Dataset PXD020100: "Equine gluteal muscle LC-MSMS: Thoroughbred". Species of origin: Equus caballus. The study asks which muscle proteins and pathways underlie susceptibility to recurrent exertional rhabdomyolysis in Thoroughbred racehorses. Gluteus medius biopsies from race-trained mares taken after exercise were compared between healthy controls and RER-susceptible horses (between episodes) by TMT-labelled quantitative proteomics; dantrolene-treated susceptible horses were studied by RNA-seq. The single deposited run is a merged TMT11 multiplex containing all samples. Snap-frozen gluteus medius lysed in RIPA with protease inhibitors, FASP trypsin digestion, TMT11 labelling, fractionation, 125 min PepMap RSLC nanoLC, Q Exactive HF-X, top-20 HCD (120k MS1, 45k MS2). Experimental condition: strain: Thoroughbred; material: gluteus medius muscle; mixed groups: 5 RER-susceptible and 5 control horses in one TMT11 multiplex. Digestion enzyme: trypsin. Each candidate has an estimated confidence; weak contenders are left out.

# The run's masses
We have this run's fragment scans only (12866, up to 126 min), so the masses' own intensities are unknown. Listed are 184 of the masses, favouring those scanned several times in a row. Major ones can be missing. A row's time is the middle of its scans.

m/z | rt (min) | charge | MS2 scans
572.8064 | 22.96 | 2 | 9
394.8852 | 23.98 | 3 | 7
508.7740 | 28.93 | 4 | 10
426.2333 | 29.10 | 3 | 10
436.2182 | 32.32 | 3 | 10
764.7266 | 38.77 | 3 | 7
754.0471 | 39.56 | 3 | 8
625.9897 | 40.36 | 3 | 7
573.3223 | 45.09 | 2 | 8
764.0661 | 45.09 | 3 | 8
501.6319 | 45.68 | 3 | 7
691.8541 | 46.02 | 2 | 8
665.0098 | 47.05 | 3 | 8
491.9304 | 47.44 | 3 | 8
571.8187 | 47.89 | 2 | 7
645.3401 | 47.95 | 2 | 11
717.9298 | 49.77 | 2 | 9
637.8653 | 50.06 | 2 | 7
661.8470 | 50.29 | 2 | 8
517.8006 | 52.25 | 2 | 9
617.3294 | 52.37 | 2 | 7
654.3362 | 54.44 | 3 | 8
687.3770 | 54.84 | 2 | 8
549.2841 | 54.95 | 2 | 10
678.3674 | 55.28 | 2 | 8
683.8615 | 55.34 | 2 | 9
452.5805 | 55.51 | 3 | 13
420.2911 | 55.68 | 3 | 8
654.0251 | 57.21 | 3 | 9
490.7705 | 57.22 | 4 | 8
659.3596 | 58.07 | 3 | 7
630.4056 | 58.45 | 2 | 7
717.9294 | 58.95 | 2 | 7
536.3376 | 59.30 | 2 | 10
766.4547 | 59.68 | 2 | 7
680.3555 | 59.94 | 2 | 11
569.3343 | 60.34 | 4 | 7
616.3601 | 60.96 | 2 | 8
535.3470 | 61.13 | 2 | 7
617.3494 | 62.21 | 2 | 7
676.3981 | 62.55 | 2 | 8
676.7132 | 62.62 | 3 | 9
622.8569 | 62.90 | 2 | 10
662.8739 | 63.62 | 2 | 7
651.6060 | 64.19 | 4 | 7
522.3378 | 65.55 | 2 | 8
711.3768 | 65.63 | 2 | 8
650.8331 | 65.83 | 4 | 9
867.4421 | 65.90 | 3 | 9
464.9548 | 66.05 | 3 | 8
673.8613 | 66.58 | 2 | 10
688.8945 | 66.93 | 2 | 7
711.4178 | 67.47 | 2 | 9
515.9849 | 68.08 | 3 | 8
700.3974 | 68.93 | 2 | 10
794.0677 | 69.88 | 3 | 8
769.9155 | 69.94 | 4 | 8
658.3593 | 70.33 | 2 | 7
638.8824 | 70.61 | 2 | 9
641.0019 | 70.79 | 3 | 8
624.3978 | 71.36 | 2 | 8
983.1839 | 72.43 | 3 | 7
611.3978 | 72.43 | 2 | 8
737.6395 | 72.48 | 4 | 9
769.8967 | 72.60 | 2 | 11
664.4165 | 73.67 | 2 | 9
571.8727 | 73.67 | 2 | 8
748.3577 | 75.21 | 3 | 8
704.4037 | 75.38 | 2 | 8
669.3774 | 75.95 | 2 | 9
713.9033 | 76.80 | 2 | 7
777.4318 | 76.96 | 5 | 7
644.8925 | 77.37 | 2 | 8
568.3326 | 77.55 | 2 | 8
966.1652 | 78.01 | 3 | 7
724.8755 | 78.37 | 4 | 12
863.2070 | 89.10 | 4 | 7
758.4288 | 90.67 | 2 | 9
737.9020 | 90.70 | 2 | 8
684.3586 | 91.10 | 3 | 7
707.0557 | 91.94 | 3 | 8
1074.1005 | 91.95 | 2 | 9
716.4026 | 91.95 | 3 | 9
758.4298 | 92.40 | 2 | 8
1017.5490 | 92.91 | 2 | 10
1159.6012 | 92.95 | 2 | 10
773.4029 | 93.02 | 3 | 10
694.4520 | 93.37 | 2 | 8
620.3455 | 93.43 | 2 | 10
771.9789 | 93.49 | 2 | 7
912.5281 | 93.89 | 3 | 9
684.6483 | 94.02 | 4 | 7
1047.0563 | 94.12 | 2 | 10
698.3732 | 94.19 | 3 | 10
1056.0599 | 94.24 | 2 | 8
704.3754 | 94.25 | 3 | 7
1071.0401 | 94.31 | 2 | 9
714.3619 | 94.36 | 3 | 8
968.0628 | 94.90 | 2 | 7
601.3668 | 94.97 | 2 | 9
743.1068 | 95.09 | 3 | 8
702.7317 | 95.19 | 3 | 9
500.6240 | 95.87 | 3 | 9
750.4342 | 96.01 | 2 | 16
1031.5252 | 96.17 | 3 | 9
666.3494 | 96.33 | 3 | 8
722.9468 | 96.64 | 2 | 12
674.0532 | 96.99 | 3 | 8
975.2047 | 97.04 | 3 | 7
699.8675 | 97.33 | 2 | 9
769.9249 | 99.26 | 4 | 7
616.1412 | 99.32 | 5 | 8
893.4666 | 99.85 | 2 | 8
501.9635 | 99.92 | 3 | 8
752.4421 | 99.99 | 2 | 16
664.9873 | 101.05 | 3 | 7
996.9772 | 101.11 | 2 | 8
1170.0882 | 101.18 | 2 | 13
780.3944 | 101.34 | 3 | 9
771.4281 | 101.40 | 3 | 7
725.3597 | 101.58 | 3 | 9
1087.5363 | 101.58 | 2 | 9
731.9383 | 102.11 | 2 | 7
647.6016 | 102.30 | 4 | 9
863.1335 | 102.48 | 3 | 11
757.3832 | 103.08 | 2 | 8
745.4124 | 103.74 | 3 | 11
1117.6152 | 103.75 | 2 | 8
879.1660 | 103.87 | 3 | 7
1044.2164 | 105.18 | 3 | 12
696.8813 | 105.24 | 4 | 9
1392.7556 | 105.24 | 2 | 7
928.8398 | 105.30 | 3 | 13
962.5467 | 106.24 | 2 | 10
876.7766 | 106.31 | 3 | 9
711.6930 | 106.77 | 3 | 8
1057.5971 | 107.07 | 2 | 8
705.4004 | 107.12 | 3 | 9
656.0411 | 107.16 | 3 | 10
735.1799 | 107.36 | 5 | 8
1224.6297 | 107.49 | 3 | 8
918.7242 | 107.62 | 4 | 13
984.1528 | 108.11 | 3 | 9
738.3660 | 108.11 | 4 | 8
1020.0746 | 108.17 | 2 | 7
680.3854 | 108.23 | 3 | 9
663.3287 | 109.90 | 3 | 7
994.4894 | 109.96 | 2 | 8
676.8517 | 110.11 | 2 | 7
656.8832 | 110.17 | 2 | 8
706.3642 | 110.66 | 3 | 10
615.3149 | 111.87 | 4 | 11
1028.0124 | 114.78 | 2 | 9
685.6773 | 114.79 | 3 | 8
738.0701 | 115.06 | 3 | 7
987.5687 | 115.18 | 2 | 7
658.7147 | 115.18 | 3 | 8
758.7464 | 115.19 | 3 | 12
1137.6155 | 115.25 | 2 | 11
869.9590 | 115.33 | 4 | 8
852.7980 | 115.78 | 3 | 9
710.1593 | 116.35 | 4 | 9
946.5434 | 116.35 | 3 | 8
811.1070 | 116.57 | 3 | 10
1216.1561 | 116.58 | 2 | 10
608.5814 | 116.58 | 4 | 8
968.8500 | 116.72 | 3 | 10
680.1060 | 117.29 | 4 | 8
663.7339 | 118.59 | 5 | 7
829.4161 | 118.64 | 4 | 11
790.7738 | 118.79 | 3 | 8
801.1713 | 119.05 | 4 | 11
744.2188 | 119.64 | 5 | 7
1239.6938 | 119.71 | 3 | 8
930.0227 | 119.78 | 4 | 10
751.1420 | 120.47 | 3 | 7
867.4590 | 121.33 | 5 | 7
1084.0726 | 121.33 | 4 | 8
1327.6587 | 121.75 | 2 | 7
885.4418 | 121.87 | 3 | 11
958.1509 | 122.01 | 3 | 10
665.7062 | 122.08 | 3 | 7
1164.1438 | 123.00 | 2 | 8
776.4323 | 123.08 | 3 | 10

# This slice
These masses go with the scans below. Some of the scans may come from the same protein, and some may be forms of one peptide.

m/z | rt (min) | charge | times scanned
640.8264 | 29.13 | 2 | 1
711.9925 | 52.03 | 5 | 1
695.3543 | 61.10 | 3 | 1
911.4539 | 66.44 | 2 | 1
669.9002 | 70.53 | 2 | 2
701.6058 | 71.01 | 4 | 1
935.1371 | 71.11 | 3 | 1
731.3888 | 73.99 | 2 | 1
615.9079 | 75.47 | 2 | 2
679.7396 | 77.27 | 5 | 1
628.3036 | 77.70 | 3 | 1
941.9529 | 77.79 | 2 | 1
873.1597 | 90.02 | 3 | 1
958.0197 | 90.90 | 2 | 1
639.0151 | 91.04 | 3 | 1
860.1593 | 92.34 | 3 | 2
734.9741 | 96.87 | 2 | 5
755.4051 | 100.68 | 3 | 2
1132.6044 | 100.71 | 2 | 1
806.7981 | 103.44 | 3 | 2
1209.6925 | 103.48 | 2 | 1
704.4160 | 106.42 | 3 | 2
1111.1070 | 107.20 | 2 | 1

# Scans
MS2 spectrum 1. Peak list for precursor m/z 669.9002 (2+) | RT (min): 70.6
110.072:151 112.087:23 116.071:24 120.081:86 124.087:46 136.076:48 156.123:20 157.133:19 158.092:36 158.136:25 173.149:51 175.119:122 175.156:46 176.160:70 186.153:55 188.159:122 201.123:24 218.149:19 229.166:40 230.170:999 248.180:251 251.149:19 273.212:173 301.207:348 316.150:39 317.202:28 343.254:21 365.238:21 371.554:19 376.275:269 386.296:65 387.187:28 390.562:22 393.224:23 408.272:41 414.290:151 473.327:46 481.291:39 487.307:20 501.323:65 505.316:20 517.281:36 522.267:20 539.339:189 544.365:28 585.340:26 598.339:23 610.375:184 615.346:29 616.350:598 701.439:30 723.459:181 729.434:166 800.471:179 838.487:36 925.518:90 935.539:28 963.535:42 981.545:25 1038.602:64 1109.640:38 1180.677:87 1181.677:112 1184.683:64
Fragment assignments: 136.076 [immonium Y]; 201.123 [internal LS]; 230.170 [cleaved tag]; 273.212 [a1]; 301.207 [b1]; 316.150 [internal LSD]; 376.275 [y1]; 386.296 [a2]; 387.187 [internal SDIA]; 414.290 [b2]; 473.327 [a3]; 501.323 [b3]; 539.339 [y2]; 598.339 [b4-18]; 610.375 [y3]; 616.350 [b4]; 701.439 [a5]; 723.459 [y4]; 729.434 [b5]; 800.471 [b6]; 838.487 [y5]; 925.518 [y6]; 935.539 [a7]; 963.535 [b7]; 1038.602 [y7]
Top hit: (tmt)-ALSDIAYK(tmt), 99%

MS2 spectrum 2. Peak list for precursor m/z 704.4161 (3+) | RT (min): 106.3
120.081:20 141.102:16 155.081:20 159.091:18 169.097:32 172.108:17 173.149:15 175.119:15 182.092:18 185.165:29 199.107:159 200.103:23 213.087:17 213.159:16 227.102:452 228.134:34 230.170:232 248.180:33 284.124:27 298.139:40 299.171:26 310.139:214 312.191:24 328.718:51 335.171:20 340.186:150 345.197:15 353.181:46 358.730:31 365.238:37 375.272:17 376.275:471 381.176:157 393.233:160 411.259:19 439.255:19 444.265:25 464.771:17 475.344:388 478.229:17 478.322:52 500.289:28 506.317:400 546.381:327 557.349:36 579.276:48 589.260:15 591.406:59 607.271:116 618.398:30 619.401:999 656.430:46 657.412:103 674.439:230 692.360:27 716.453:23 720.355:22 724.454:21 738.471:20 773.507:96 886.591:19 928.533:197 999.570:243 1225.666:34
Fragment assignments: 141.102 [internal AP-28]; 169.097 [internal AP]; 172.108 [internal QA-28]; 185.165 [internal LV-28]; 199.107 [internal PE-28]; 200.103 [internal QA]; 213.087 [internal PD]; 213.159 [internal LV]; 227.102 [internal PE]; 228.134 [internal VQ]; 230.170 [cleaved tag]; 284.124 [internal PDA]; 298.139 [internal APE]; 299.171 [internal VQA]; 310.139 [internal PPD]; 340.186 [internal PEL]; 365.238 [a1]; 376.275 [y1]; 381.176 [internal PPDA]; 393.233 [b1]; 439.255 [internal PELV]; 475.344 [y2]; 478.229 [internal PPDAP]; 478.322 [a2]; 506.317 [b2]; 546.381 [y3]; 591.406 [a3]; 607.271 [internal PPDAPE]; 619.401 [b3]; 656.430 [y4-18]; 657.412 [y4-17]; 674.439 [y4]; 716.453 [b4]; 773.507 [y5]; 886.591 [y6]; 928.533 [b6]; 999.570 [b7]; 1225.666 [b9]
Top hit: (tmt)-YLLPPDAPELVQAVK(tmt), 99%

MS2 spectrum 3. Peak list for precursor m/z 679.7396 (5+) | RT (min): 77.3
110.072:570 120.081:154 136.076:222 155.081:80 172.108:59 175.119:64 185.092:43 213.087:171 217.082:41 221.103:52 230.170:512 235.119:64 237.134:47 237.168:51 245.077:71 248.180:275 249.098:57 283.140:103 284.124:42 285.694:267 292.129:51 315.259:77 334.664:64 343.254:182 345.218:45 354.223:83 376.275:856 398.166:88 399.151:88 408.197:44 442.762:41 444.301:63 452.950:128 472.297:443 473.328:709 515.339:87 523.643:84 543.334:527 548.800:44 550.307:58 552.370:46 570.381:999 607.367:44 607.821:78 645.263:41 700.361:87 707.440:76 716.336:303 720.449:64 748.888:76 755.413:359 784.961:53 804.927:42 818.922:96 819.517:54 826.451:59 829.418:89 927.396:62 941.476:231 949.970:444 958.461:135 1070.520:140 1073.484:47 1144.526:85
Fragment assignments: 110.072 [immonium H]; 120.081 [immonium F]; 136.076 [immonium Y]; 155.081 [internal PG]; 185.092 [internal PD-28]; 213.087 [internal PD]; 217.082 [internal DT]; 230.170 [cleaved tag]; 235.119 [internal HP]; 237.168 [y2^2+]; 245.077 [internal DE]; 283.140 [internal PGQ]; 284.124 [internal APD]; 285.694 [y3^2+]; 292.129 [internal YQ]; 315.259 [a1]; 343.254 [b1]; 354.223 [y4^2+]; 376.275 [y1]; 398.166 [internal DPGQ]; 399.151 [internal PDAD]; 444.301 [a2]; 472.297 [b2]; 473.328 [y2]; 515.339 [a3]; 543.334 [b3]; 550.307 [y7^2+]; 552.370 [y3-18]; 570.381 [y3]; 607.821 [y8^2+]; 700.361 [y10^2+]; 707.440 [y4]; 716.336 [internal PRAEFD]; 748.888 [y11^2+]; 755.413 [b5]; 818.922 [b13^2+]; 826.451 [b6]; 941.476 [b7]; 949.970 [b15^2+]; 1070.520 [b8]
Top hit: (tmt)-LEAPDADELPRAEFDPGQDTYQHPPK(tmt), 99%

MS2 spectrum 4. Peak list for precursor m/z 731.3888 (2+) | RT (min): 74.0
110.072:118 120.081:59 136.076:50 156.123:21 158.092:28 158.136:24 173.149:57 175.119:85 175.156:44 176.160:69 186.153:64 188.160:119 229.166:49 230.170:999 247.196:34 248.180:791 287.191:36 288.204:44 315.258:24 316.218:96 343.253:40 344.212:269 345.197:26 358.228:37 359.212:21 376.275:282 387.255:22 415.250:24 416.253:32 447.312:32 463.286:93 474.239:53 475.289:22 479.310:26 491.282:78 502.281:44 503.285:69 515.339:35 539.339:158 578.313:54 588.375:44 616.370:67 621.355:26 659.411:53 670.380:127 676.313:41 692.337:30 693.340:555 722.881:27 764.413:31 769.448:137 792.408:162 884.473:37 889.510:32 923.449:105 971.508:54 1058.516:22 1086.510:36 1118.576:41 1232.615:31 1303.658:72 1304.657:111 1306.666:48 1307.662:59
Fragment assignments: 120.081 [immonium F]; 136.076 [immonium Y]; 230.170 [cleaved tag]; 316.218 [a1]; 344.212 [b1]; 376.275 [y1]; 463.286 [a2]; 491.282 [b2]; 539.339 [y2]; 578.313 [b3]; 670.380 [y3]; 676.313 [b4-17]; 693.340 [b4]; 722.881 [precursor-17^2+]; 764.413 [a5]; 769.448 [y4]; 792.408 [b5]; 884.473 [y5]; 923.449 [b6]; 971.508 [y6]; 1058.516 [a7]; 1086.510 [b7]; 1118.576 [y7]
Top hit: (tmt)-NFSDVMYK(tmt), 99%

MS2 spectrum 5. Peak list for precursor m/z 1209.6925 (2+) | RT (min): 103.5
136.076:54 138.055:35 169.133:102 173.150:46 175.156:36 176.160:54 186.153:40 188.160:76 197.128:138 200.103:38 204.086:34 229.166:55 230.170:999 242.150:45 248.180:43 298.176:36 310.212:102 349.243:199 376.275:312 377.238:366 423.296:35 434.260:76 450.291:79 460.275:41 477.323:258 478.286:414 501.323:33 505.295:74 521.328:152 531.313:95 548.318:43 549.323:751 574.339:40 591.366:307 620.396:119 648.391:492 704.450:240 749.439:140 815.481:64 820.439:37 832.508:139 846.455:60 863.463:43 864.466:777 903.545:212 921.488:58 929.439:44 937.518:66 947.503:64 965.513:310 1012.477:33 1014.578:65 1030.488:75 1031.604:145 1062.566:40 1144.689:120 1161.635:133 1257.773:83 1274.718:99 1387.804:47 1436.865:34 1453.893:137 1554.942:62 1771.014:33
Fragment assignments: 169.133 [internal PV-28]; 197.128 [internal PV]; 200.103 [internal QA]; 230.170 [cleaved tag]; 242.150 [internal LQ]; 298.176 [internal TPV]; 310.212 [internal PVL]; 349.243 [a1]; 376.275 [y1]; 377.238 [b1]; 423.296 [internal PVLL]; 450.291 [a2]; 460.275 [b2-18]; 477.323 [y2]; 478.286 [b2]; 521.328 [a3]; 531.313 [b3-18]; 549.323 [b3]; 574.339 [y3-17]; 591.366 [y3]; 620.396 [a4]; 648.391 [b4]; 704.450 [y4]; 749.439 [b5]; 815.481 [y5-17]; 832.508 [y5]; 846.455 [b6-18]; 864.466 [b6]; 903.545 [y6]; 937.518 [a7]; 947.503 [b7-18]; 965.513 [b7]; 1014.578 [y7-17]; 1031.604 [y7]; 1062.566 [b8]; 1144.689 [y8]; 1161.635 [b9]; 1257.773 [y9]; 1274.718 [b10]; 1387.804 [b11]; 1436.865 [y11-17]; 1453.893 [y11]; 1554.942 [y12]; 1771.014 [y14]
Top hit: (tmt)-FTAVTDTPVLLQAQLNTK(tmt), 99%

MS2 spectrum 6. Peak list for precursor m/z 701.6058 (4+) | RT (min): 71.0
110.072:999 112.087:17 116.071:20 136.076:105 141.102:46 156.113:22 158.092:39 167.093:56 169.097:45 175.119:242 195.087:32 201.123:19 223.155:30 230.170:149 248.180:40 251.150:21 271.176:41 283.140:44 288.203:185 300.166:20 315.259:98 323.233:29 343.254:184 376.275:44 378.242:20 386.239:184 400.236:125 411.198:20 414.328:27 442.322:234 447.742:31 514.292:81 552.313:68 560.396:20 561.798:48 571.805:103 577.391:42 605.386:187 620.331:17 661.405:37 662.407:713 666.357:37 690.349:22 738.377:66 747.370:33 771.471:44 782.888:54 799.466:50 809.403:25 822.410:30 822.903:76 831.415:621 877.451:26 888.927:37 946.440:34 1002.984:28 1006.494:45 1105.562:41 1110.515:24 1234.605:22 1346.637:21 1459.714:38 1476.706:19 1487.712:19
Fragment assignments: 110.072 [immonium H]; 112.087 [immonium R-17]; 136.076 [immonium Y]; 141.102 [internal PA-28]; 158.092 [y1-17]; 167.093 [internal GH-28]; 169.097 [internal PA]; 175.119 [y1]; 195.087 [internal GH]; 223.155 [internal HL-28]; 230.170 [cleaved tag]; 251.150 [internal HL]; 271.176 [y2-17]; 283.140 [internal PAN]; 288.203 [y2]; 315.259 [a1]; 343.254 [b1]; 400.236 [b5^2+]; 411.198 [internal PANQ]; 414.328 [a2]; 442.322 [b2]; 447.742 [y7^2+]; 514.292 [b7^2+]; 552.313 [y4]; 561.798 [y9^2+]; 571.805 [b8^2+]; 577.391 [a3]; 605.386 [b3]; 620.331 [b9^2+]; 662.407 [b4]; 690.349 [y11^2+]; 738.377 [y6]; 747.370 [y12^2+]; 771.471 [a5]; 782.888 [y13^2+]; 799.466 [b5]; 822.410 [y14-18^2+]; 822.903 [y14-17^2+]; 831.415 [y14^2+]; 877.451 [y7-17]; 888.927 [y15^2+]; 946.440 [y16^2+]; 1002.984 [y17^2+]; 1006.494 [y8-17]; 1105.562 [y9-17]; 1234.605 [y10-17]; 1476.706 [y12-17]
Top hit: (tmt)-IVYGHLDDPANQEVERGETYLR, 99%

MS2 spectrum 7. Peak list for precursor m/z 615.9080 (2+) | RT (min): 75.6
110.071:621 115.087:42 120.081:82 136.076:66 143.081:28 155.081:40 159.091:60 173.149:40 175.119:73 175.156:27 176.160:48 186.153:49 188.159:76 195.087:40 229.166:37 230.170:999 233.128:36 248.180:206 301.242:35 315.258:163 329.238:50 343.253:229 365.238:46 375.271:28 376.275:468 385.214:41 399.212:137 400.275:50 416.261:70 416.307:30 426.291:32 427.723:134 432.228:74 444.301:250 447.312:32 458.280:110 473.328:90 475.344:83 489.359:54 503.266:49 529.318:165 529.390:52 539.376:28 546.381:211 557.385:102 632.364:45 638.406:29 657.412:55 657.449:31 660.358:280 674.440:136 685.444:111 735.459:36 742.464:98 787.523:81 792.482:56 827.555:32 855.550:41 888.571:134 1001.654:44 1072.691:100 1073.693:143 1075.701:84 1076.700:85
Fragment assignments: 230.170 [cleaved tag]; 315.258 [a1]; 343.253 [b1]; 376.275 [y1]; 416.307 [a2]; 426.291 [b2-18]; 444.301 [b2]; 489.359 [y2]; 529.390 [a3]; 539.376 [b3-18]; 546.381 [y3]; 557.385 [b3]; 657.412 [y4-17]; 657.449 [a4]; 674.440 [y4]; 685.444 [b4]; 742.464 [b5]; 787.523 [y5]; 827.555 [a6]; 855.550 [b6]; 888.571 [y6]
Top hit: (tmt)-LTIQGLK(tmt), 99%

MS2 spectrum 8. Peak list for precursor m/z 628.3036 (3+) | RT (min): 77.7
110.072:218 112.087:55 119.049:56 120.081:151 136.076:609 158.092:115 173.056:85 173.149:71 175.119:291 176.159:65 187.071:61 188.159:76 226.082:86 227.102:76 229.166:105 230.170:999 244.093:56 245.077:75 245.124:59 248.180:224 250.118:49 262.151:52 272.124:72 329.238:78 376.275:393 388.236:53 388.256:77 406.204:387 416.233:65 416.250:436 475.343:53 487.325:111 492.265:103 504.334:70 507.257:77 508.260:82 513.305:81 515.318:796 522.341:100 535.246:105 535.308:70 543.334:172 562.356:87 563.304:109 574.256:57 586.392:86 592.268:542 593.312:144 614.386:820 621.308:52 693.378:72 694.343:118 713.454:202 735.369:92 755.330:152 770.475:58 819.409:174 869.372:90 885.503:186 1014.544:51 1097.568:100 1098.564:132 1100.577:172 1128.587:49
Fragment assignments: 112.087 [immonium R-17]; 136.076 [immonium Y]; 158.092 [y1-17]; 173.056 [internal GD]; 175.119 [y1]; 187.071 [internal GE]; 226.082 [internal EN-18]; 230.170 [cleaved tag]; 244.093 [internal EN]; 245.077 [internal DE]; 245.124 [y2-17]; 262.151 [y2]; 272.124 [internal VGD]; 388.256 [a1]; 406.204 [y4]; 416.250 [b1]; 487.325 [a2]; 515.318 [b2]; 535.246 [y5]; 574.256 [y6-18]; 586.392 [a3]; 592.268 [y6]; 614.386 [b3]; 713.454 [b4]; 755.330 [y7]; 770.475 [b5]; 869.372 [y8]; 885.503 [b6]; 1014.544 [b7]; 1128.587 [b8]
Top hit: (tmt)-WVVVGDENYGEGSSR, 99%

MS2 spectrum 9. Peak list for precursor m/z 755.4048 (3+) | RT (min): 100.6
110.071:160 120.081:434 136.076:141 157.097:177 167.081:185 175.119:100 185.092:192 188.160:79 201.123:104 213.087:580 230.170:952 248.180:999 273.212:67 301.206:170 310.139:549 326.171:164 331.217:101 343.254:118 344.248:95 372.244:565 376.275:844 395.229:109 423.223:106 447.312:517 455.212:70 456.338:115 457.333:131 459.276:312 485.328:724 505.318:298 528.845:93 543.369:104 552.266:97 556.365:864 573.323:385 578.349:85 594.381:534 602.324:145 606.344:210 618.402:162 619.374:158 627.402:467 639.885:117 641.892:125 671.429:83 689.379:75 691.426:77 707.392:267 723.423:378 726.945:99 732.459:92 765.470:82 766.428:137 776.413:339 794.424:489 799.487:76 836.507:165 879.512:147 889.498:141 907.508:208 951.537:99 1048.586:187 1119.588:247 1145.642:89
Fragment assignments: 120.081 [immonium F]; 230.170 [cleaved tag]; 310.139 [internal PDP]; 326.171 [internal LPD]; 331.217 [b1]; 376.275 [y1]; 423.223 [internal LPDP]; 447.312 [y2]; 455.212 [internal PDIE]; 459.276 [b2]; 552.266 [internal PPDIE]; 573.323 [y8^2+]; 578.349 [a3]; 594.381 [y3]; 606.344 [b3]; 689.379 [b4-18]; 707.392 [b4]; 723.423 [y4]; 766.428 [a5]; 776.413 [b5-18]; 794.424 [b5]; 836.507 [y5]; 879.512 [a6]; 889.498 [b6-18]; 907.508 [b6]; 951.537 [y6]; 1048.586 [y7]; 1119.588 [b8]; 1145.642 [y8]
Top hit: (tmt)-TQFTSLPDPPDIEFAK(tmt), 99%

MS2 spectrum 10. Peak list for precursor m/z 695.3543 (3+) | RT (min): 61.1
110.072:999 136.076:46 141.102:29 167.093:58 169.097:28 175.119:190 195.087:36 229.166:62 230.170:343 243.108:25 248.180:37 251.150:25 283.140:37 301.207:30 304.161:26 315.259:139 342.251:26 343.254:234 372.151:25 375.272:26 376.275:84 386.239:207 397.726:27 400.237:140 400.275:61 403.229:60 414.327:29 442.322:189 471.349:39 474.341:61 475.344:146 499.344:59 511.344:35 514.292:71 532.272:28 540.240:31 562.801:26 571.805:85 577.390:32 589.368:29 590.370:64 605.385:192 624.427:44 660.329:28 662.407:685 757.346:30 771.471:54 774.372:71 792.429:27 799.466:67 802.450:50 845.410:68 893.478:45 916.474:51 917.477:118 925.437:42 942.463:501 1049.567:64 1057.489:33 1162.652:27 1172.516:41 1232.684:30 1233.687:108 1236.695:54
Against scan 6, this peptide measures about 719.35 Da lighter. The peaks in common include scan 6's b2, b3, b4, b5, b5^2+, b7^2+, b8^2+ and y1.
Fragment assignments: 110.072 [immonium H]; 136.076 [immonium Y]; 141.102 [internal PA-28]; 167.093 [internal GH-28]; 169.097 [internal PA]; 175.119 [y1]; 195.087 [internal GH]; 230.170 [cleaved tag]; 243.108 [internal NQ]; 251.150 [internal HL]; 283.140 [internal PAN]; 304.161 [y2]; 315.259 [a1]; 343.254 [b1]; 372.151 [internal NQE]; 400.237 [b5^2+]; 403.229 [y3]; 414.327 [a2]; 442.322 [b2]; 514.292 [b7^2+]; 532.272 [y4]; 540.240 [internal PANQE]; 562.801 [b8-18^2+]; 571.805 [b8^2+]; 577.390 [a3]; 605.385 [b3]; 660.329 [y5]; 662.407 [b4]; 757.346 [y6-17]; 771.471 [a5]; 774.372 [y6]; 799.466 [b5]; 845.410 [y7]; 925.437 [y8-17]; 942.463 [y8]; 1057.489 [y9]; 1172.516 [y10]
Top hit: (tmt)-IVYGHLDDPANQEVER, 99%

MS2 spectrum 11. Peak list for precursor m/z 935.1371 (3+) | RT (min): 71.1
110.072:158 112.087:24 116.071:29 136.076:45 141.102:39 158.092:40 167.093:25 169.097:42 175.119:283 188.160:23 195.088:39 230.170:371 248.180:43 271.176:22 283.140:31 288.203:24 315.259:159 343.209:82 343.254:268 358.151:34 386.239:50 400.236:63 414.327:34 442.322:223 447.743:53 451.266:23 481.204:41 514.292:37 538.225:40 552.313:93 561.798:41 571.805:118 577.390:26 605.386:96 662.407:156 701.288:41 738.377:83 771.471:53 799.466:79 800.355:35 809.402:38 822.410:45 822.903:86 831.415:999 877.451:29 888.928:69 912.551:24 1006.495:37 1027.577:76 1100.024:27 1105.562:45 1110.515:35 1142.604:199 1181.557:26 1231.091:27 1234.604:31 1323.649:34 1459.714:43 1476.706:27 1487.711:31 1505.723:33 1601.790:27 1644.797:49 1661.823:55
The same neutral mass as scan 6, in a different charge state and at about the same time. Recurring here: scan 6's y1, y2, y4, y6, y7^2+, y9^2+, y14^2+ and y15^2+.
Fragment assignments: 110.072 [immonium H]; 112.087 [immonium R-17]; 136.076 [immonium Y]; 141.102 [internal PA-28]; 158.092 [y1-17]; 167.093 [internal GH-28]; 169.097 [internal PA]; 175.119 [y1]; 195.088 [internal GH]; 230.170 [cleaved tag]; 271.176 [y2-17]; 283.140 [internal PAN]; 288.203 [y2]; 315.259 [a1]; 343.254 [b1]; 358.151 [internal YGH]; 400.236 [b5^2+]; 414.327 [a2]; 442.322 [b2]; 447.743 [y7^2+]; 451.266 [y3]; 481.204 [internal HLDD]; 514.292 [b7^2+]; 552.313 [y4]; 561.798 [y9^2+]; 571.805 [b8^2+]; 577.390 [a3]; 605.386 [b3]; 662.407 [b4]; 738.377 [y6]; 771.471 [a5]; 799.466 [b5]; 822.410 [y14-18^2+]; 822.903 [y14-17^2+]; 831.415 [y14^2+]; 877.451 [y7-17]; 888.928 [y15^2+]; 912.551 [b6]; 1006.495 [y8-17]; 1027.577 [b7]; 1100.024 [y19^2+]; 1105.562 [y9-17]; 1142.604 [b8]; 1181.557 [y20^2+]; 1231.091 [y21^2+]; 1234.604 [y10-17]; 1476.706 [y12-17]; 1644.797 [y14-17]; 1661.823 [y14]
Top hit: (tmt)-IVYGHLDDPANQEVERGETYLR, 99%

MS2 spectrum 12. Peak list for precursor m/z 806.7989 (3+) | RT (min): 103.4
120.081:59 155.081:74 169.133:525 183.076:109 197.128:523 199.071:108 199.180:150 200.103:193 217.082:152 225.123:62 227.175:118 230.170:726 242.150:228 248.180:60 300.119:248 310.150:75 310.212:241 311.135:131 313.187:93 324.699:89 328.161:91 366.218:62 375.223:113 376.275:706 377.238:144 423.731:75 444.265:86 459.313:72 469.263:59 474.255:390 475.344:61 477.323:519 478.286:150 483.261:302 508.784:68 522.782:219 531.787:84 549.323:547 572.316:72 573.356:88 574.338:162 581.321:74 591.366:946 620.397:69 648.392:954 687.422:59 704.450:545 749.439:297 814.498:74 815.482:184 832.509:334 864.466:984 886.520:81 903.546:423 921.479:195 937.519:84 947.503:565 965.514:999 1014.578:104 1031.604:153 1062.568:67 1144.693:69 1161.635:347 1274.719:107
The same neutral mass as scan 5, at another charge and at about the same time. Recurring here: scan 5's y1, y2, y3, y4, y5, y6, y7 and y8.
Fragment assignments: 120.081 [immonium F]; 169.133 [internal PV-28]; 197.128 [internal PV]; 199.071 [internal TD-18]; 199.180 [internal LL-28]; 200.103 [internal QA]; 217.082 [internal TD]; 227.175 [internal LL]; 230.170 [cleaved tag]; 242.150 [internal LQ]; 310.212 [internal PVL]; 313.187 [internal LQA]; 328.161 [internal QAQ]; 376.275 [y1]; 377.238 [b1]; 459.313 [y2-18]; 477.323 [y2]; 478.286 [b2]; 549.323 [b3]; 573.356 [y3-18]; 574.338 [y3-17]; 591.366 [y3]; 620.397 [a4]; 648.392 [b4]; 687.422 [y4-17]; 704.450 [y4]; 749.439 [b5]; 814.498 [y5-18]; 815.482 [y5-17]; 832.509 [y5]; 864.466 [b6]; 886.520 [y6-17]; 903.546 [y6]; 937.519 [a7]; 947.503 [b7-18]; 965.514 [b7]; 1014.578 [y7-17]; 1031.604 [y7]; 1062.568 [b8]; 1144.693 [y8]; 1161.635 [b9]; 1274.719 [b10]
Top hit: (tmt)-FTAVTDTPVLLQAQLNTK(tmt), 99%

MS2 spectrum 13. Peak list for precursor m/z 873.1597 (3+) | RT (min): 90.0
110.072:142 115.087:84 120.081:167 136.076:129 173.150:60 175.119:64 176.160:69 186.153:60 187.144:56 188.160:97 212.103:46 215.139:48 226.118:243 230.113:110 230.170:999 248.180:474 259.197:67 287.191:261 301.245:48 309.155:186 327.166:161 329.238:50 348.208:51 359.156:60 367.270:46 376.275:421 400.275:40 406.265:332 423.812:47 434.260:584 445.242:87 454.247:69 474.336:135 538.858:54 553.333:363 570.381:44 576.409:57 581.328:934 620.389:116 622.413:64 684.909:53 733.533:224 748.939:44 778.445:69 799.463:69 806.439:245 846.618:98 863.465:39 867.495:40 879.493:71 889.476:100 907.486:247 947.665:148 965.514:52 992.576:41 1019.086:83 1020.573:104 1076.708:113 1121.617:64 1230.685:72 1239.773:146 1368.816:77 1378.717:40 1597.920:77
Fragment assignments: 120.081 [immonium F]; 136.076 [immonium Y]; 187.144 [internal TI-28]; 212.103 [internal QT-18]; 215.139 [internal TI]; 226.118 [internal PQ]; 230.113 [internal QT]; 230.170 [cleaved tag]; 259.197 [a1]; 287.191 [b1]; 309.155 [internal PQT-18]; 327.166 [internal PQT]; 359.156 [internal TQE]; 367.270 [y2^2+]; 376.275 [y1]; 406.265 [a2]; 423.812 [y3^2+]; 434.260 [b2]; 474.336 [y4^2+]; 538.858 [y5^2+]; 553.333 [a3]; 581.328 [b3]; 620.389 [y6^2+]; 684.909 [y7^2+]; 733.533 [y2]; 748.939 [y8^2+]; 778.445 [a5]; 799.463 [y9^2+]; 806.439 [b5]; 846.618 [y3]; 867.495 [precursor-17^3+]; 879.493 [a6]; 889.476 [b6-18]; 907.486 [b6]; 947.665 [y4]; 992.576 [a7]; 1019.086 [y13^2+]; 1020.573 [b7]; 1076.708 [y5]; 1121.617 [b8]; 1239.773 [y6]; 1368.816 [y7]; 1378.717 [b10]; 1597.920 [y9]
Top hit: (tmt)-GFFPQTITQEYETIK(tmt)K(tmt), 99%

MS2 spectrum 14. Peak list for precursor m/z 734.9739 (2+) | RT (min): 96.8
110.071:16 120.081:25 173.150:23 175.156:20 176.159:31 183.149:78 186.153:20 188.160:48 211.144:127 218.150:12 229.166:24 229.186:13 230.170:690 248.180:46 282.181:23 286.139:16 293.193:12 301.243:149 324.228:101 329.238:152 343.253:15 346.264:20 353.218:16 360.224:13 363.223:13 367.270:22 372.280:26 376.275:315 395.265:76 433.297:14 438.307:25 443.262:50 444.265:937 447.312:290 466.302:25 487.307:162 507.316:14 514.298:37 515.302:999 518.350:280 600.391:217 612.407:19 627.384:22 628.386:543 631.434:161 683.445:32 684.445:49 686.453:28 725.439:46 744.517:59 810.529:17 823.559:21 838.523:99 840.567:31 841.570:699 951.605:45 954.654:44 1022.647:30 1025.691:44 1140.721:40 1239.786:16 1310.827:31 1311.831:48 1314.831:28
Fragment assignments: 183.149 [internal IP-28]; 211.144 [internal IP]; 230.170 [cleaved tag]; 282.181 [internal AIP]; 301.243 [a1]; 324.228 [internal IPL]; 329.238 [b1]; 376.275 [y1]; 395.265 [internal AIPL]; 444.265 [b2]; 447.312 [y2]; 466.302 [internal PLLAA]; 487.307 [a3]; 515.302 [b3]; 518.350 [y3]; 600.391 [a4]; 628.386 [b4]; 631.434 [y4]; 725.439 [b5]; 744.517 [y5]; 810.529 [a6]; 838.523 [b6]; 841.570 [y6]; 951.605 [b7]; 954.654 [y7]; 1022.647 [b8]; 1025.691 [y8]; 1140.721 [y9]
Top hit: (tmt)-VDAIPLLAAK(tmt), 99%

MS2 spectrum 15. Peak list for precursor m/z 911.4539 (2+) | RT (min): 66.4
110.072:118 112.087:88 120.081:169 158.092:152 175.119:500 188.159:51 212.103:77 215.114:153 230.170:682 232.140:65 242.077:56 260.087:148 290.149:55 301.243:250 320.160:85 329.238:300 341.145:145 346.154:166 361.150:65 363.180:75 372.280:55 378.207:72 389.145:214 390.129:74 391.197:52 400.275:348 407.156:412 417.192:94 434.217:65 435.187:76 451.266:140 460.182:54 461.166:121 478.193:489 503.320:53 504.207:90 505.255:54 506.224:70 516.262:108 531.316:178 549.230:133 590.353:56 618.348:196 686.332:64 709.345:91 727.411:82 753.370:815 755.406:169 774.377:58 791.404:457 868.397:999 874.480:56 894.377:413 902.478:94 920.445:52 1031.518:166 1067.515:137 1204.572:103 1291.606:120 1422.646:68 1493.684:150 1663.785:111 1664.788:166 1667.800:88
Fragment assignments: 110.072 [immonium H]; 112.087 [immonium R-17]; 120.081 [immonium F]; 158.092 [y1-17]; 175.119 [y1]; 230.170 [cleaved tag]; 301.243 [a1]; 329.238 [b1]; 341.145 [internal EPN]; 372.280 [a2]; 389.145 [internal NEY-18]; 400.275 [b2]; 407.156 [internal NEY]; 451.266 [y3]; 503.320 [a3]; 504.207 [internal PNEY]; 516.262 [b7^2+]; 531.316 [b3]; 590.353 [a4]; 618.348 [b4]; 686.332 [b10^2+]; 727.411 [a5]; 755.406 [b5]; 774.377 [y6-17]; 791.404 [y6]; 874.480 [a6]; 902.478 [b6]; 920.445 [y7]; 1031.518 [b7]; 1067.515 [y8]; 1204.572 [y9]; 1291.606 [y10]; 1422.646 [y11]; 1493.684 [y12]
Top hit: (tmt)-VAMSHFEPNEYIR, 99%

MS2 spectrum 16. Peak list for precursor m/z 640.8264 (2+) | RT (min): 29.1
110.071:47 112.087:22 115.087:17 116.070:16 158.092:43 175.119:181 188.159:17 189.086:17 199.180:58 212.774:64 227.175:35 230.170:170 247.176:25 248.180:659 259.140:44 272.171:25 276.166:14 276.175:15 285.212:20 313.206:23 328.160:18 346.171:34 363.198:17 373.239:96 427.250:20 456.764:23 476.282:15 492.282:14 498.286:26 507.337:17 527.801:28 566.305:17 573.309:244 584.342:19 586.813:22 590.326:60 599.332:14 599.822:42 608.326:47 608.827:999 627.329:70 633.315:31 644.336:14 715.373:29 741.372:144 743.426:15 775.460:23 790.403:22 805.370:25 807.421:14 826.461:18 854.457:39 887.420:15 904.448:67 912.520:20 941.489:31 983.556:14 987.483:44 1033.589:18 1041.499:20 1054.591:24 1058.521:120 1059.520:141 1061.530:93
Fragment assignments: 112.087 [immonium R-17]; 158.092 [y1-17]; 175.119 [y1]; 230.170 [cleaved tag]; 259.140 [y2-17]; 276.166 [y2]; 346.171 [y3-17]; 363.198 [y3]; 427.250 [b2-64]; 476.282 [y4]; 498.286 [b3-64]; 590.326 [y5]; 608.827 [precursor-64^2+]; 627.329 [b4-64]; 741.372 [b5-64]; 790.403 [y7]; 805.370 [b5]; 854.457 [b6-64]; 887.420 [y8-17]; 904.448 [y8]; 941.489 [b7-64]; 987.483 [b7-18]
Top hit: (tmt)-M(ox)NAENISTR, 99%

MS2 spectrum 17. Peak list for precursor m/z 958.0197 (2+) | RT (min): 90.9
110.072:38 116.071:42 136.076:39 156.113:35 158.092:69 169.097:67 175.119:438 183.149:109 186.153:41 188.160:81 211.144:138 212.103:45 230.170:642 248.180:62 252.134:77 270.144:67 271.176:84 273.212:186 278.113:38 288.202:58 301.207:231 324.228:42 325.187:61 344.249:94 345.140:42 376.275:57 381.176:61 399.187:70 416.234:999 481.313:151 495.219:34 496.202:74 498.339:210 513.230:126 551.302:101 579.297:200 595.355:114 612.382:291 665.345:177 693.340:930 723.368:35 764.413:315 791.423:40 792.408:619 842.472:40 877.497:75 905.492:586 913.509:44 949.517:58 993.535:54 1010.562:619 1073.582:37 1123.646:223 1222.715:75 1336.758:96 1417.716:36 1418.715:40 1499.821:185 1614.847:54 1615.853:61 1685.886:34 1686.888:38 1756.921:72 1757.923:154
Fragment assignments: 136.076 [immonium Y]; 158.092 [y1-17]; 169.097 [internal PA]; 175.119 [y1]; 183.149 [internal LP-28]; 211.144 [internal LP]; 212.103 [internal NP]; 230.170 [cleaved tag]; 252.134 [internal PAT-18]; 270.144 [internal PAT]; 271.176 [y2-17]; 273.212 [a1]; 278.113 [internal YN]; 288.202 [y2]; 301.207 [b1]; 324.228 [internal PLL]; 325.187 [internal NPL]; 345.140 [internal TEN]; 399.187 [internal PATE]; 416.234 [b2]; 481.313 [y4-17]; 498.339 [y4]; 513.230 [internal PATEN]; 551.302 [a3]; 579.297 [b3]; 595.355 [y5-17]; 612.382 [y5]; 665.345 [a4]; 693.340 [b4]; 764.413 [a5]; 792.408 [b5]; 842.472 [y7]; 877.497 [a6]; 905.492 [b6]; 913.509 [y8]; 949.517 [precursor-17^2+]; 993.535 [y9-17]; 1010.562 [y9]; 1073.582 [b8]; 1123.646 [y10]; 1222.715 [y11]; 1336.758 [y12]; 1417.716 [b11]; 1418.715 [b11 M+1]; 1499.821 [y13]; 1614.847 [y14]; 1615.853 [y14 M+1]
Top hit: (tmt)-ADYNVLPATENPLLR, 99%

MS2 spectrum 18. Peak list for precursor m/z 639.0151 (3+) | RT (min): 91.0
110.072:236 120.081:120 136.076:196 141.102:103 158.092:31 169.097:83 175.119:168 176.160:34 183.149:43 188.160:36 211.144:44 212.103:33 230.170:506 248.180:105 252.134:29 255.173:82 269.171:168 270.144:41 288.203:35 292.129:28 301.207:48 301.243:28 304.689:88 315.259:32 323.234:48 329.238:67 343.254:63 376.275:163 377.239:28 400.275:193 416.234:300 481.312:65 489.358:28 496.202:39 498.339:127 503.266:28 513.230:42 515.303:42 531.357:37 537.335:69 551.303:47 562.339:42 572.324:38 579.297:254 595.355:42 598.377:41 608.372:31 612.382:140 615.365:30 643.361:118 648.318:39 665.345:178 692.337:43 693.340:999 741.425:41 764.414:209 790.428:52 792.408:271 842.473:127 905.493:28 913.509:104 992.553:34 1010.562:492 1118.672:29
The same neutral mass as scan 17, in a different charge state and at about the same time. Shared peaks include that scan's b6, y1, y2, y4, y5, y7, y8 and y9.
Fragment assignments: 136.076 [immonium Y]; 141.102 [internal PA-28]; 158.092 [y1-17]; 169.097 [internal PA]; 175.119 [y1]; 183.149 [internal LP-28]; 211.144 [internal LP]; 212.103 [internal NP]; 230.170 [cleaved tag]; 252.134 [internal PAT-18]; 270.144 [internal PAT]; 288.203 [y2]; 301.207 [b1]; 416.234 [b2]; 481.312 [y4-17]; 498.339 [y4]; 513.230 [internal PATEN]; 551.303 [a3]; 579.297 [b3]; 595.355 [y5-17]; 612.382 [y5]; 665.345 [a4]; 693.340 [b4]; 741.425 [y6]; 764.414 [a5]; 792.408 [b5]; 842.473 [y7]; 905.493 [b6]; 913.509 [y8]; 992.553 [y9-18]; 1010.562 [y9]
Top hit: (tmt)-ADYNVLPATENPLLR, 99%

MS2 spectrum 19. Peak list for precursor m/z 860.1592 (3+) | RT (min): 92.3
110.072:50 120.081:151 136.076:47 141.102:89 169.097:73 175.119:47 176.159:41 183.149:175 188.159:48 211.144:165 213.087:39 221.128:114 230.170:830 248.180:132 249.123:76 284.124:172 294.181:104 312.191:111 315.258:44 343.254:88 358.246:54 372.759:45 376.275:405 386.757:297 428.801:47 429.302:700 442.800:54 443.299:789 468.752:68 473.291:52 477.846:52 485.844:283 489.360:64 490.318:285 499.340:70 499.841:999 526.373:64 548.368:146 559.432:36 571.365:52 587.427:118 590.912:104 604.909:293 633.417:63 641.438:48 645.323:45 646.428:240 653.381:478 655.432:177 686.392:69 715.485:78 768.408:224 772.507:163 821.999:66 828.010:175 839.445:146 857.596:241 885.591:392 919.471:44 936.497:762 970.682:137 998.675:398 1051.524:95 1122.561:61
Fragment assignments: 120.081 [immonium F]; 136.076 [immonium Y]; 141.102 [internal PA-28]; 169.097 [internal PA]; 183.149 [internal LP-28]; 211.144 [internal LP]; 213.087 [internal DP]; 221.128 [internal TF-28]; 230.170 [cleaved tag]; 249.123 [internal TF]; 284.124 [internal ADP]; 294.181 [internal PLT-18]; 312.191 [internal PLT]; 358.246 [b2^2+]; 376.275 [y1]; 386.757 [b3^2+]; 443.299 [b4^2+]; 468.752 [y6^2+]; 473.291 [y2-17]; 490.318 [y2]; 499.841 [b5^2+]; 548.368 [b6^2+]; 559.432 [a1]; 587.427 [b1]; 604.909 [b7^2+]; 645.323 [internal PLTFAD]; 646.428 [b8-18^2+]; 653.381 [y3]; 655.432 [b8^2+]; 715.485 [b2]; 768.408 [y4]; 772.507 [b3]; 821.999 [b11^2+]; 839.445 [y5]; 857.596 [a4]; 885.591 [b4]; 919.471 [y6-17]; 936.497 [y6]; 970.682 [a5]; 998.675 [b5]; 1051.524 [y7]; 1122.561 [y8]
Top hit: (tmt)-K(tmt)QGLLPLTFADPADYNK(tmt), 99%

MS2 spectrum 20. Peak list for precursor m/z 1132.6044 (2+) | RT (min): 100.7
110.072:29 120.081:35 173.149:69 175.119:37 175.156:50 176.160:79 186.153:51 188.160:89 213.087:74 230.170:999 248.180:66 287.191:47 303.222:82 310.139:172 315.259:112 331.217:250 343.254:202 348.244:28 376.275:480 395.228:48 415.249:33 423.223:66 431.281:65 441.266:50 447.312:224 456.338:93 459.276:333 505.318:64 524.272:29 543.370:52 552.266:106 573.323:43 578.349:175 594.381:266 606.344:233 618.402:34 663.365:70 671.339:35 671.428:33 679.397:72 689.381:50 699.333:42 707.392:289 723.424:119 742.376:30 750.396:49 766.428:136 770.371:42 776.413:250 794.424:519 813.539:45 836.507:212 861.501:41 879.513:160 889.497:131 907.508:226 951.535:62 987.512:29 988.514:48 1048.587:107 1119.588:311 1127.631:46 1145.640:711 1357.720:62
The same neutral mass as scan 9, at another charge and at about the same time. The peaks in common include scan 9's y2, y3, y4, y5, y6, y7, y8 and y8^2+.
Fragment assignments: 120.081 [immonium F]; 213.087 [internal PD]; 230.170 [cleaved tag]; 303.222 [a1]; 310.139 [internal PDP]; 331.217 [b1]; 376.275 [y1]; 423.223 [internal LPDP]; 431.281 [a2]; 441.266 [b2-18]; 447.312 [y2]; 459.276 [b2]; 552.266 [internal PPDIE]; 573.323 [y8^2+]; 578.349 [a3]; 594.381 [y3]; 606.344 [b3]; 679.397 [a4]; 689.381 [b4-18]; 699.333 [internal PPDIEF]; 707.392 [b4]; 723.424 [y4]; 766.428 [a5]; 776.413 [b5-18]; 794.424 [b5]; 836.507 [y5]; 879.513 [a6]; 889.497 [b6-18]; 907.508 [b6]; 951.535 [y6]; 1048.587 [y7]; 1119.588 [b8]; 1127.631 [y8-18]; 1145.640 [y8]; 1357.720 [y10]
Top hit: (tmt)-TQFTSLPDPPDIEFAK(tmt), 99%

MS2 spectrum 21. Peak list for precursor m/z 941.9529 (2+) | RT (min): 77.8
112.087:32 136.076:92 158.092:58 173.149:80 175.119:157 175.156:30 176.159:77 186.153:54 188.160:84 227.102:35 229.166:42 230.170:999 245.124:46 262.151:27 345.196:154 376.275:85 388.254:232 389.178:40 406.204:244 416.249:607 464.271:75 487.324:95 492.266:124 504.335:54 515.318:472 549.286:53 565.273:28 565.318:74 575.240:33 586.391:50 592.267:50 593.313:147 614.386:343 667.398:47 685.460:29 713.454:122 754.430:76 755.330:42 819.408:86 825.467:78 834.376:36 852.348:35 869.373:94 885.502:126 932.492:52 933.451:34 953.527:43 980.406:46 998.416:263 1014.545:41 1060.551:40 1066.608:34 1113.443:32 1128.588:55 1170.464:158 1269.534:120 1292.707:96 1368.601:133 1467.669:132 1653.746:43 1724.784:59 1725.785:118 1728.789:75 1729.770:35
The same neutral mass as scan 8, in a different charge state and at about the same time. The peaks in common include scan 8's b7, b8, y1, y2, y4, y6, y7 and y8.
Fragment assignments: 112.087 [immonium R-17]; 136.076 [immonium Y]; 158.092 [y1-17]; 175.119 [y1]; 230.170 [cleaved tag]; 245.124 [y2-17]; 262.151 [y2]; 388.254 [a1]; 389.178 [y4-17]; 406.204 [y4]; 416.249 [b1]; 487.324 [a2]; 515.318 [b2]; 575.240 [y6-17]; 586.391 [a3]; 592.267 [y6]; 614.386 [b3]; 685.460 [a4]; 713.454 [b4]; 755.330 [y7]; 852.348 [y8-17]; 869.373 [y8]; 885.502 [b6]; 933.451 [precursor-17^2+]; 980.406 [y9-18]; 998.416 [y9]; 1014.545 [b7]; 1113.443 [y10]; 1128.588 [b8]; 1170.464 [y11]; 1269.534 [y12]; 1368.601 [y13]; 1467.669 [y14]
Top hit: (tmt)-WVVVGDENYGEGSSR, 99%

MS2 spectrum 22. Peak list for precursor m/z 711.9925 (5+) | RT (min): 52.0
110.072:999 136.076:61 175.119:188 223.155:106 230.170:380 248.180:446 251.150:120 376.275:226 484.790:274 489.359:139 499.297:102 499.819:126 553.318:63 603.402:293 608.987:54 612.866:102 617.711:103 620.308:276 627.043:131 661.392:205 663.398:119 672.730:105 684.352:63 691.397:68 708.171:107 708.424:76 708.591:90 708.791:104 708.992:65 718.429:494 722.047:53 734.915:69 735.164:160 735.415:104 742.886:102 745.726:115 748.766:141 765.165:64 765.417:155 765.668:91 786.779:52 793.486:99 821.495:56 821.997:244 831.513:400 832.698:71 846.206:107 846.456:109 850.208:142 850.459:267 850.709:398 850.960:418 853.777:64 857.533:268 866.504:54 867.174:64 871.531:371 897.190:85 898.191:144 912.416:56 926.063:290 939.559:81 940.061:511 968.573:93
Fragment assignments: 136.076 [immonium Y]; 175.119 [y1]; 230.170 [cleaved tag]; 499.297 [y4]; 499.819 [y7^2+]; 608.987 [b12^3+]; 612.866 [y9^2+]; 620.308 [b4]; 661.392 [y10^2+]; 684.352 [b14^3+]; 691.397 [y17^3+]; 708.591 [precursor-17^5+]; 708.791 [precursor-17^5+ M+1]; 708.992 [precursor-17^5+ M+2]; 722.047 [b15^3+]; 742.886 [b9^2+]; 745.726 [b16^3+]; 866.504 [y14^2+]; 912.416 [b6]
Top hit: (tmt)-STSDYEQSK(tmt)PSRPELAPPEAAK(tmt)PVQR, 90%

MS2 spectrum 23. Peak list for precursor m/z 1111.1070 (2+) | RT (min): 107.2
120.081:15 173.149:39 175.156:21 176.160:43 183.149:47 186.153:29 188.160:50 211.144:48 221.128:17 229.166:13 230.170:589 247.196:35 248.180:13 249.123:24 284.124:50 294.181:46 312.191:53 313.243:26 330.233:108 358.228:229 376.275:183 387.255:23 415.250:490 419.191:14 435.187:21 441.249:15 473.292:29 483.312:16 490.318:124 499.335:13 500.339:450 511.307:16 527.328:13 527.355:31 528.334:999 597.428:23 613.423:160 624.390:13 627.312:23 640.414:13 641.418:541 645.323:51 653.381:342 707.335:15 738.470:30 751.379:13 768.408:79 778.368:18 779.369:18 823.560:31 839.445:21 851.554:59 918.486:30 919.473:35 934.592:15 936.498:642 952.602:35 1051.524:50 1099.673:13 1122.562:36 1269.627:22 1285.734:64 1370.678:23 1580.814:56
Compared with scan 19, this peptide measures about 357.26 Da lighter. Shared peaks include that scan's y1, y2, y3, y4, y5, y6, y7 and y8. Moved by the same mass: that scan's b2 to 358.228 (b1 here), b3 to 415.250 (b2 here), b4 to 528.334 (b3 here), b5 to 641.418 (b4 here).
Fragment assignments: 120.081 [immonium F]; 183.149 [internal LP-28]; 211.144 [internal LP]; 221.128 [internal TF-28]; 230.170 [cleaved tag]; 249.123 [internal TF]; 284.124 [internal ADP]; 294.181 [internal PLT-18]; 312.191 [internal PLT]; 330.233 [a1]; 358.228 [b1]; 376.275 [y1]; 387.255 [a2]; 415.250 [b2]; 435.187 [internal TFAD]; 473.292 [y2-17]; 490.318 [y2]; 500.339 [a3]; 511.307 [b3-17]; 528.334 [b3]; 613.423 [a4]; 624.390 [b4-17]; 641.418 [b4]; 645.323 [internal PLTFAD]; 653.381 [y3]; 738.470 [b5]; 751.379 [y4-17]; 768.408 [y4]; 823.560 [a6]; 839.445 [y5]; 851.554 [b6]; 918.486 [y6-18]; 919.473 [y6-17]; 934.592 [b7-18]; 936.498 [y6]; 952.602 [b7]; 1051.524 [y7]; 1099.673 [b8]; 1122.562 [y8]; 1269.627 [y9]; 1285.734 [b10]; 1370.678 [y10]; 1580.814 [y12]
Top hit: (tmt)-QGLLPLTFADPADYNK(tmt), 99%

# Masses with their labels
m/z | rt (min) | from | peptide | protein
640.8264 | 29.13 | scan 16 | (tmt)-M(ox)NAENISTR | NEB
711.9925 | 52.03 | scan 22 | (tmt)-STSDYEQSK(tmt)PSRPELAPPEAAK(tmt)PVQR | NEB
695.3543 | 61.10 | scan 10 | (tmt)-IVYGHLDDPANQEVER | ACO2
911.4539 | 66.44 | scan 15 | (tmt)-VAMSHFEPNEYIR | ACO2
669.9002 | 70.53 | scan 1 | (tmt)-ALSDIAYK(tmt) | NEB
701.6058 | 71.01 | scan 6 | (tmt)-IVYGHLDDPANQEVERGETYLR | ACO2
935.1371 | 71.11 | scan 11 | (tmt)-IVYGHLDDPANQEVERGETYLR | ACO2
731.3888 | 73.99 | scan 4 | (tmt)-NFSDVMYK(tmt) | NEB
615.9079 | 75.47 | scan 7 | (tmt)-LTIQGLK(tmt) | ACO2
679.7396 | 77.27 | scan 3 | (tmt)-LEAPDADELPRAEFDPGQDTYQHPPK(tmt) | ACO2
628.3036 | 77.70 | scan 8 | (tmt)-WVVVGDENYGEGSSR | ACO2
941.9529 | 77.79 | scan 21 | (tmt)-WVVVGDENYGEGSSR | ACO2
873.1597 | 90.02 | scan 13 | (tmt)-GFFPQTITQEYETIK(tmt)K(tmt) | NEB
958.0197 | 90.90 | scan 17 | (tmt)-ADYNVLPATENPLLR | NEB
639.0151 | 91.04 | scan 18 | (tmt)-ADYNVLPATENPLLR | NEB
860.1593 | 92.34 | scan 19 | (tmt)-K(tmt)QGLLPLTFADPADYNK(tmt) | ACO2
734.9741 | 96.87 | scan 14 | (tmt)-VDAIPLLAAK(tmt) | NEB
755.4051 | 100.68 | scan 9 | (tmt)-TQFTSLPDPPDIEFAK(tmt) | NEB
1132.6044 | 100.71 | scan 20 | (tmt)-TQFTSLPDPPDIEFAK(tmt) | NEB
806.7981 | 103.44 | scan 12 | (tmt)-FTAVTDTPVLLQAQLNTK(tmt) | NEB
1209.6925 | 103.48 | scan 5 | (tmt)-FTAVTDTPVLLQAQLNTK(tmt) | NEB
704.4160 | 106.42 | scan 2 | (tmt)-YLLPPDAPELVQAVK(tmt) | NEB
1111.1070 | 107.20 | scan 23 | (tmt)-QGLLPLTFADPADYNK(tmt) | ACO2

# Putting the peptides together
- Scans 1, 2, 4, 5, 9, 12, 13, 14, 16, 17, 18, 20 and 22: 10 peptides of Nebulin (NEB, F6U1P4). These scans cover residues 39-64, 179-193, 232-239, 247-262, 298-306, 355-369, 465-480, 573-582, 745-762 and 834-841 of its 8067 residues.
- Scans 3, 6, 7, 8, 10, 11, 15, 19, 21 and 23: 8 peptides of Aconitate hydratase, mitochondrial (ACO2, A0A9L0RDF4). These scans cover residues 63-75, 100-121, 555-580, 688-702, 732-748 and 755-761 of its 812 residues.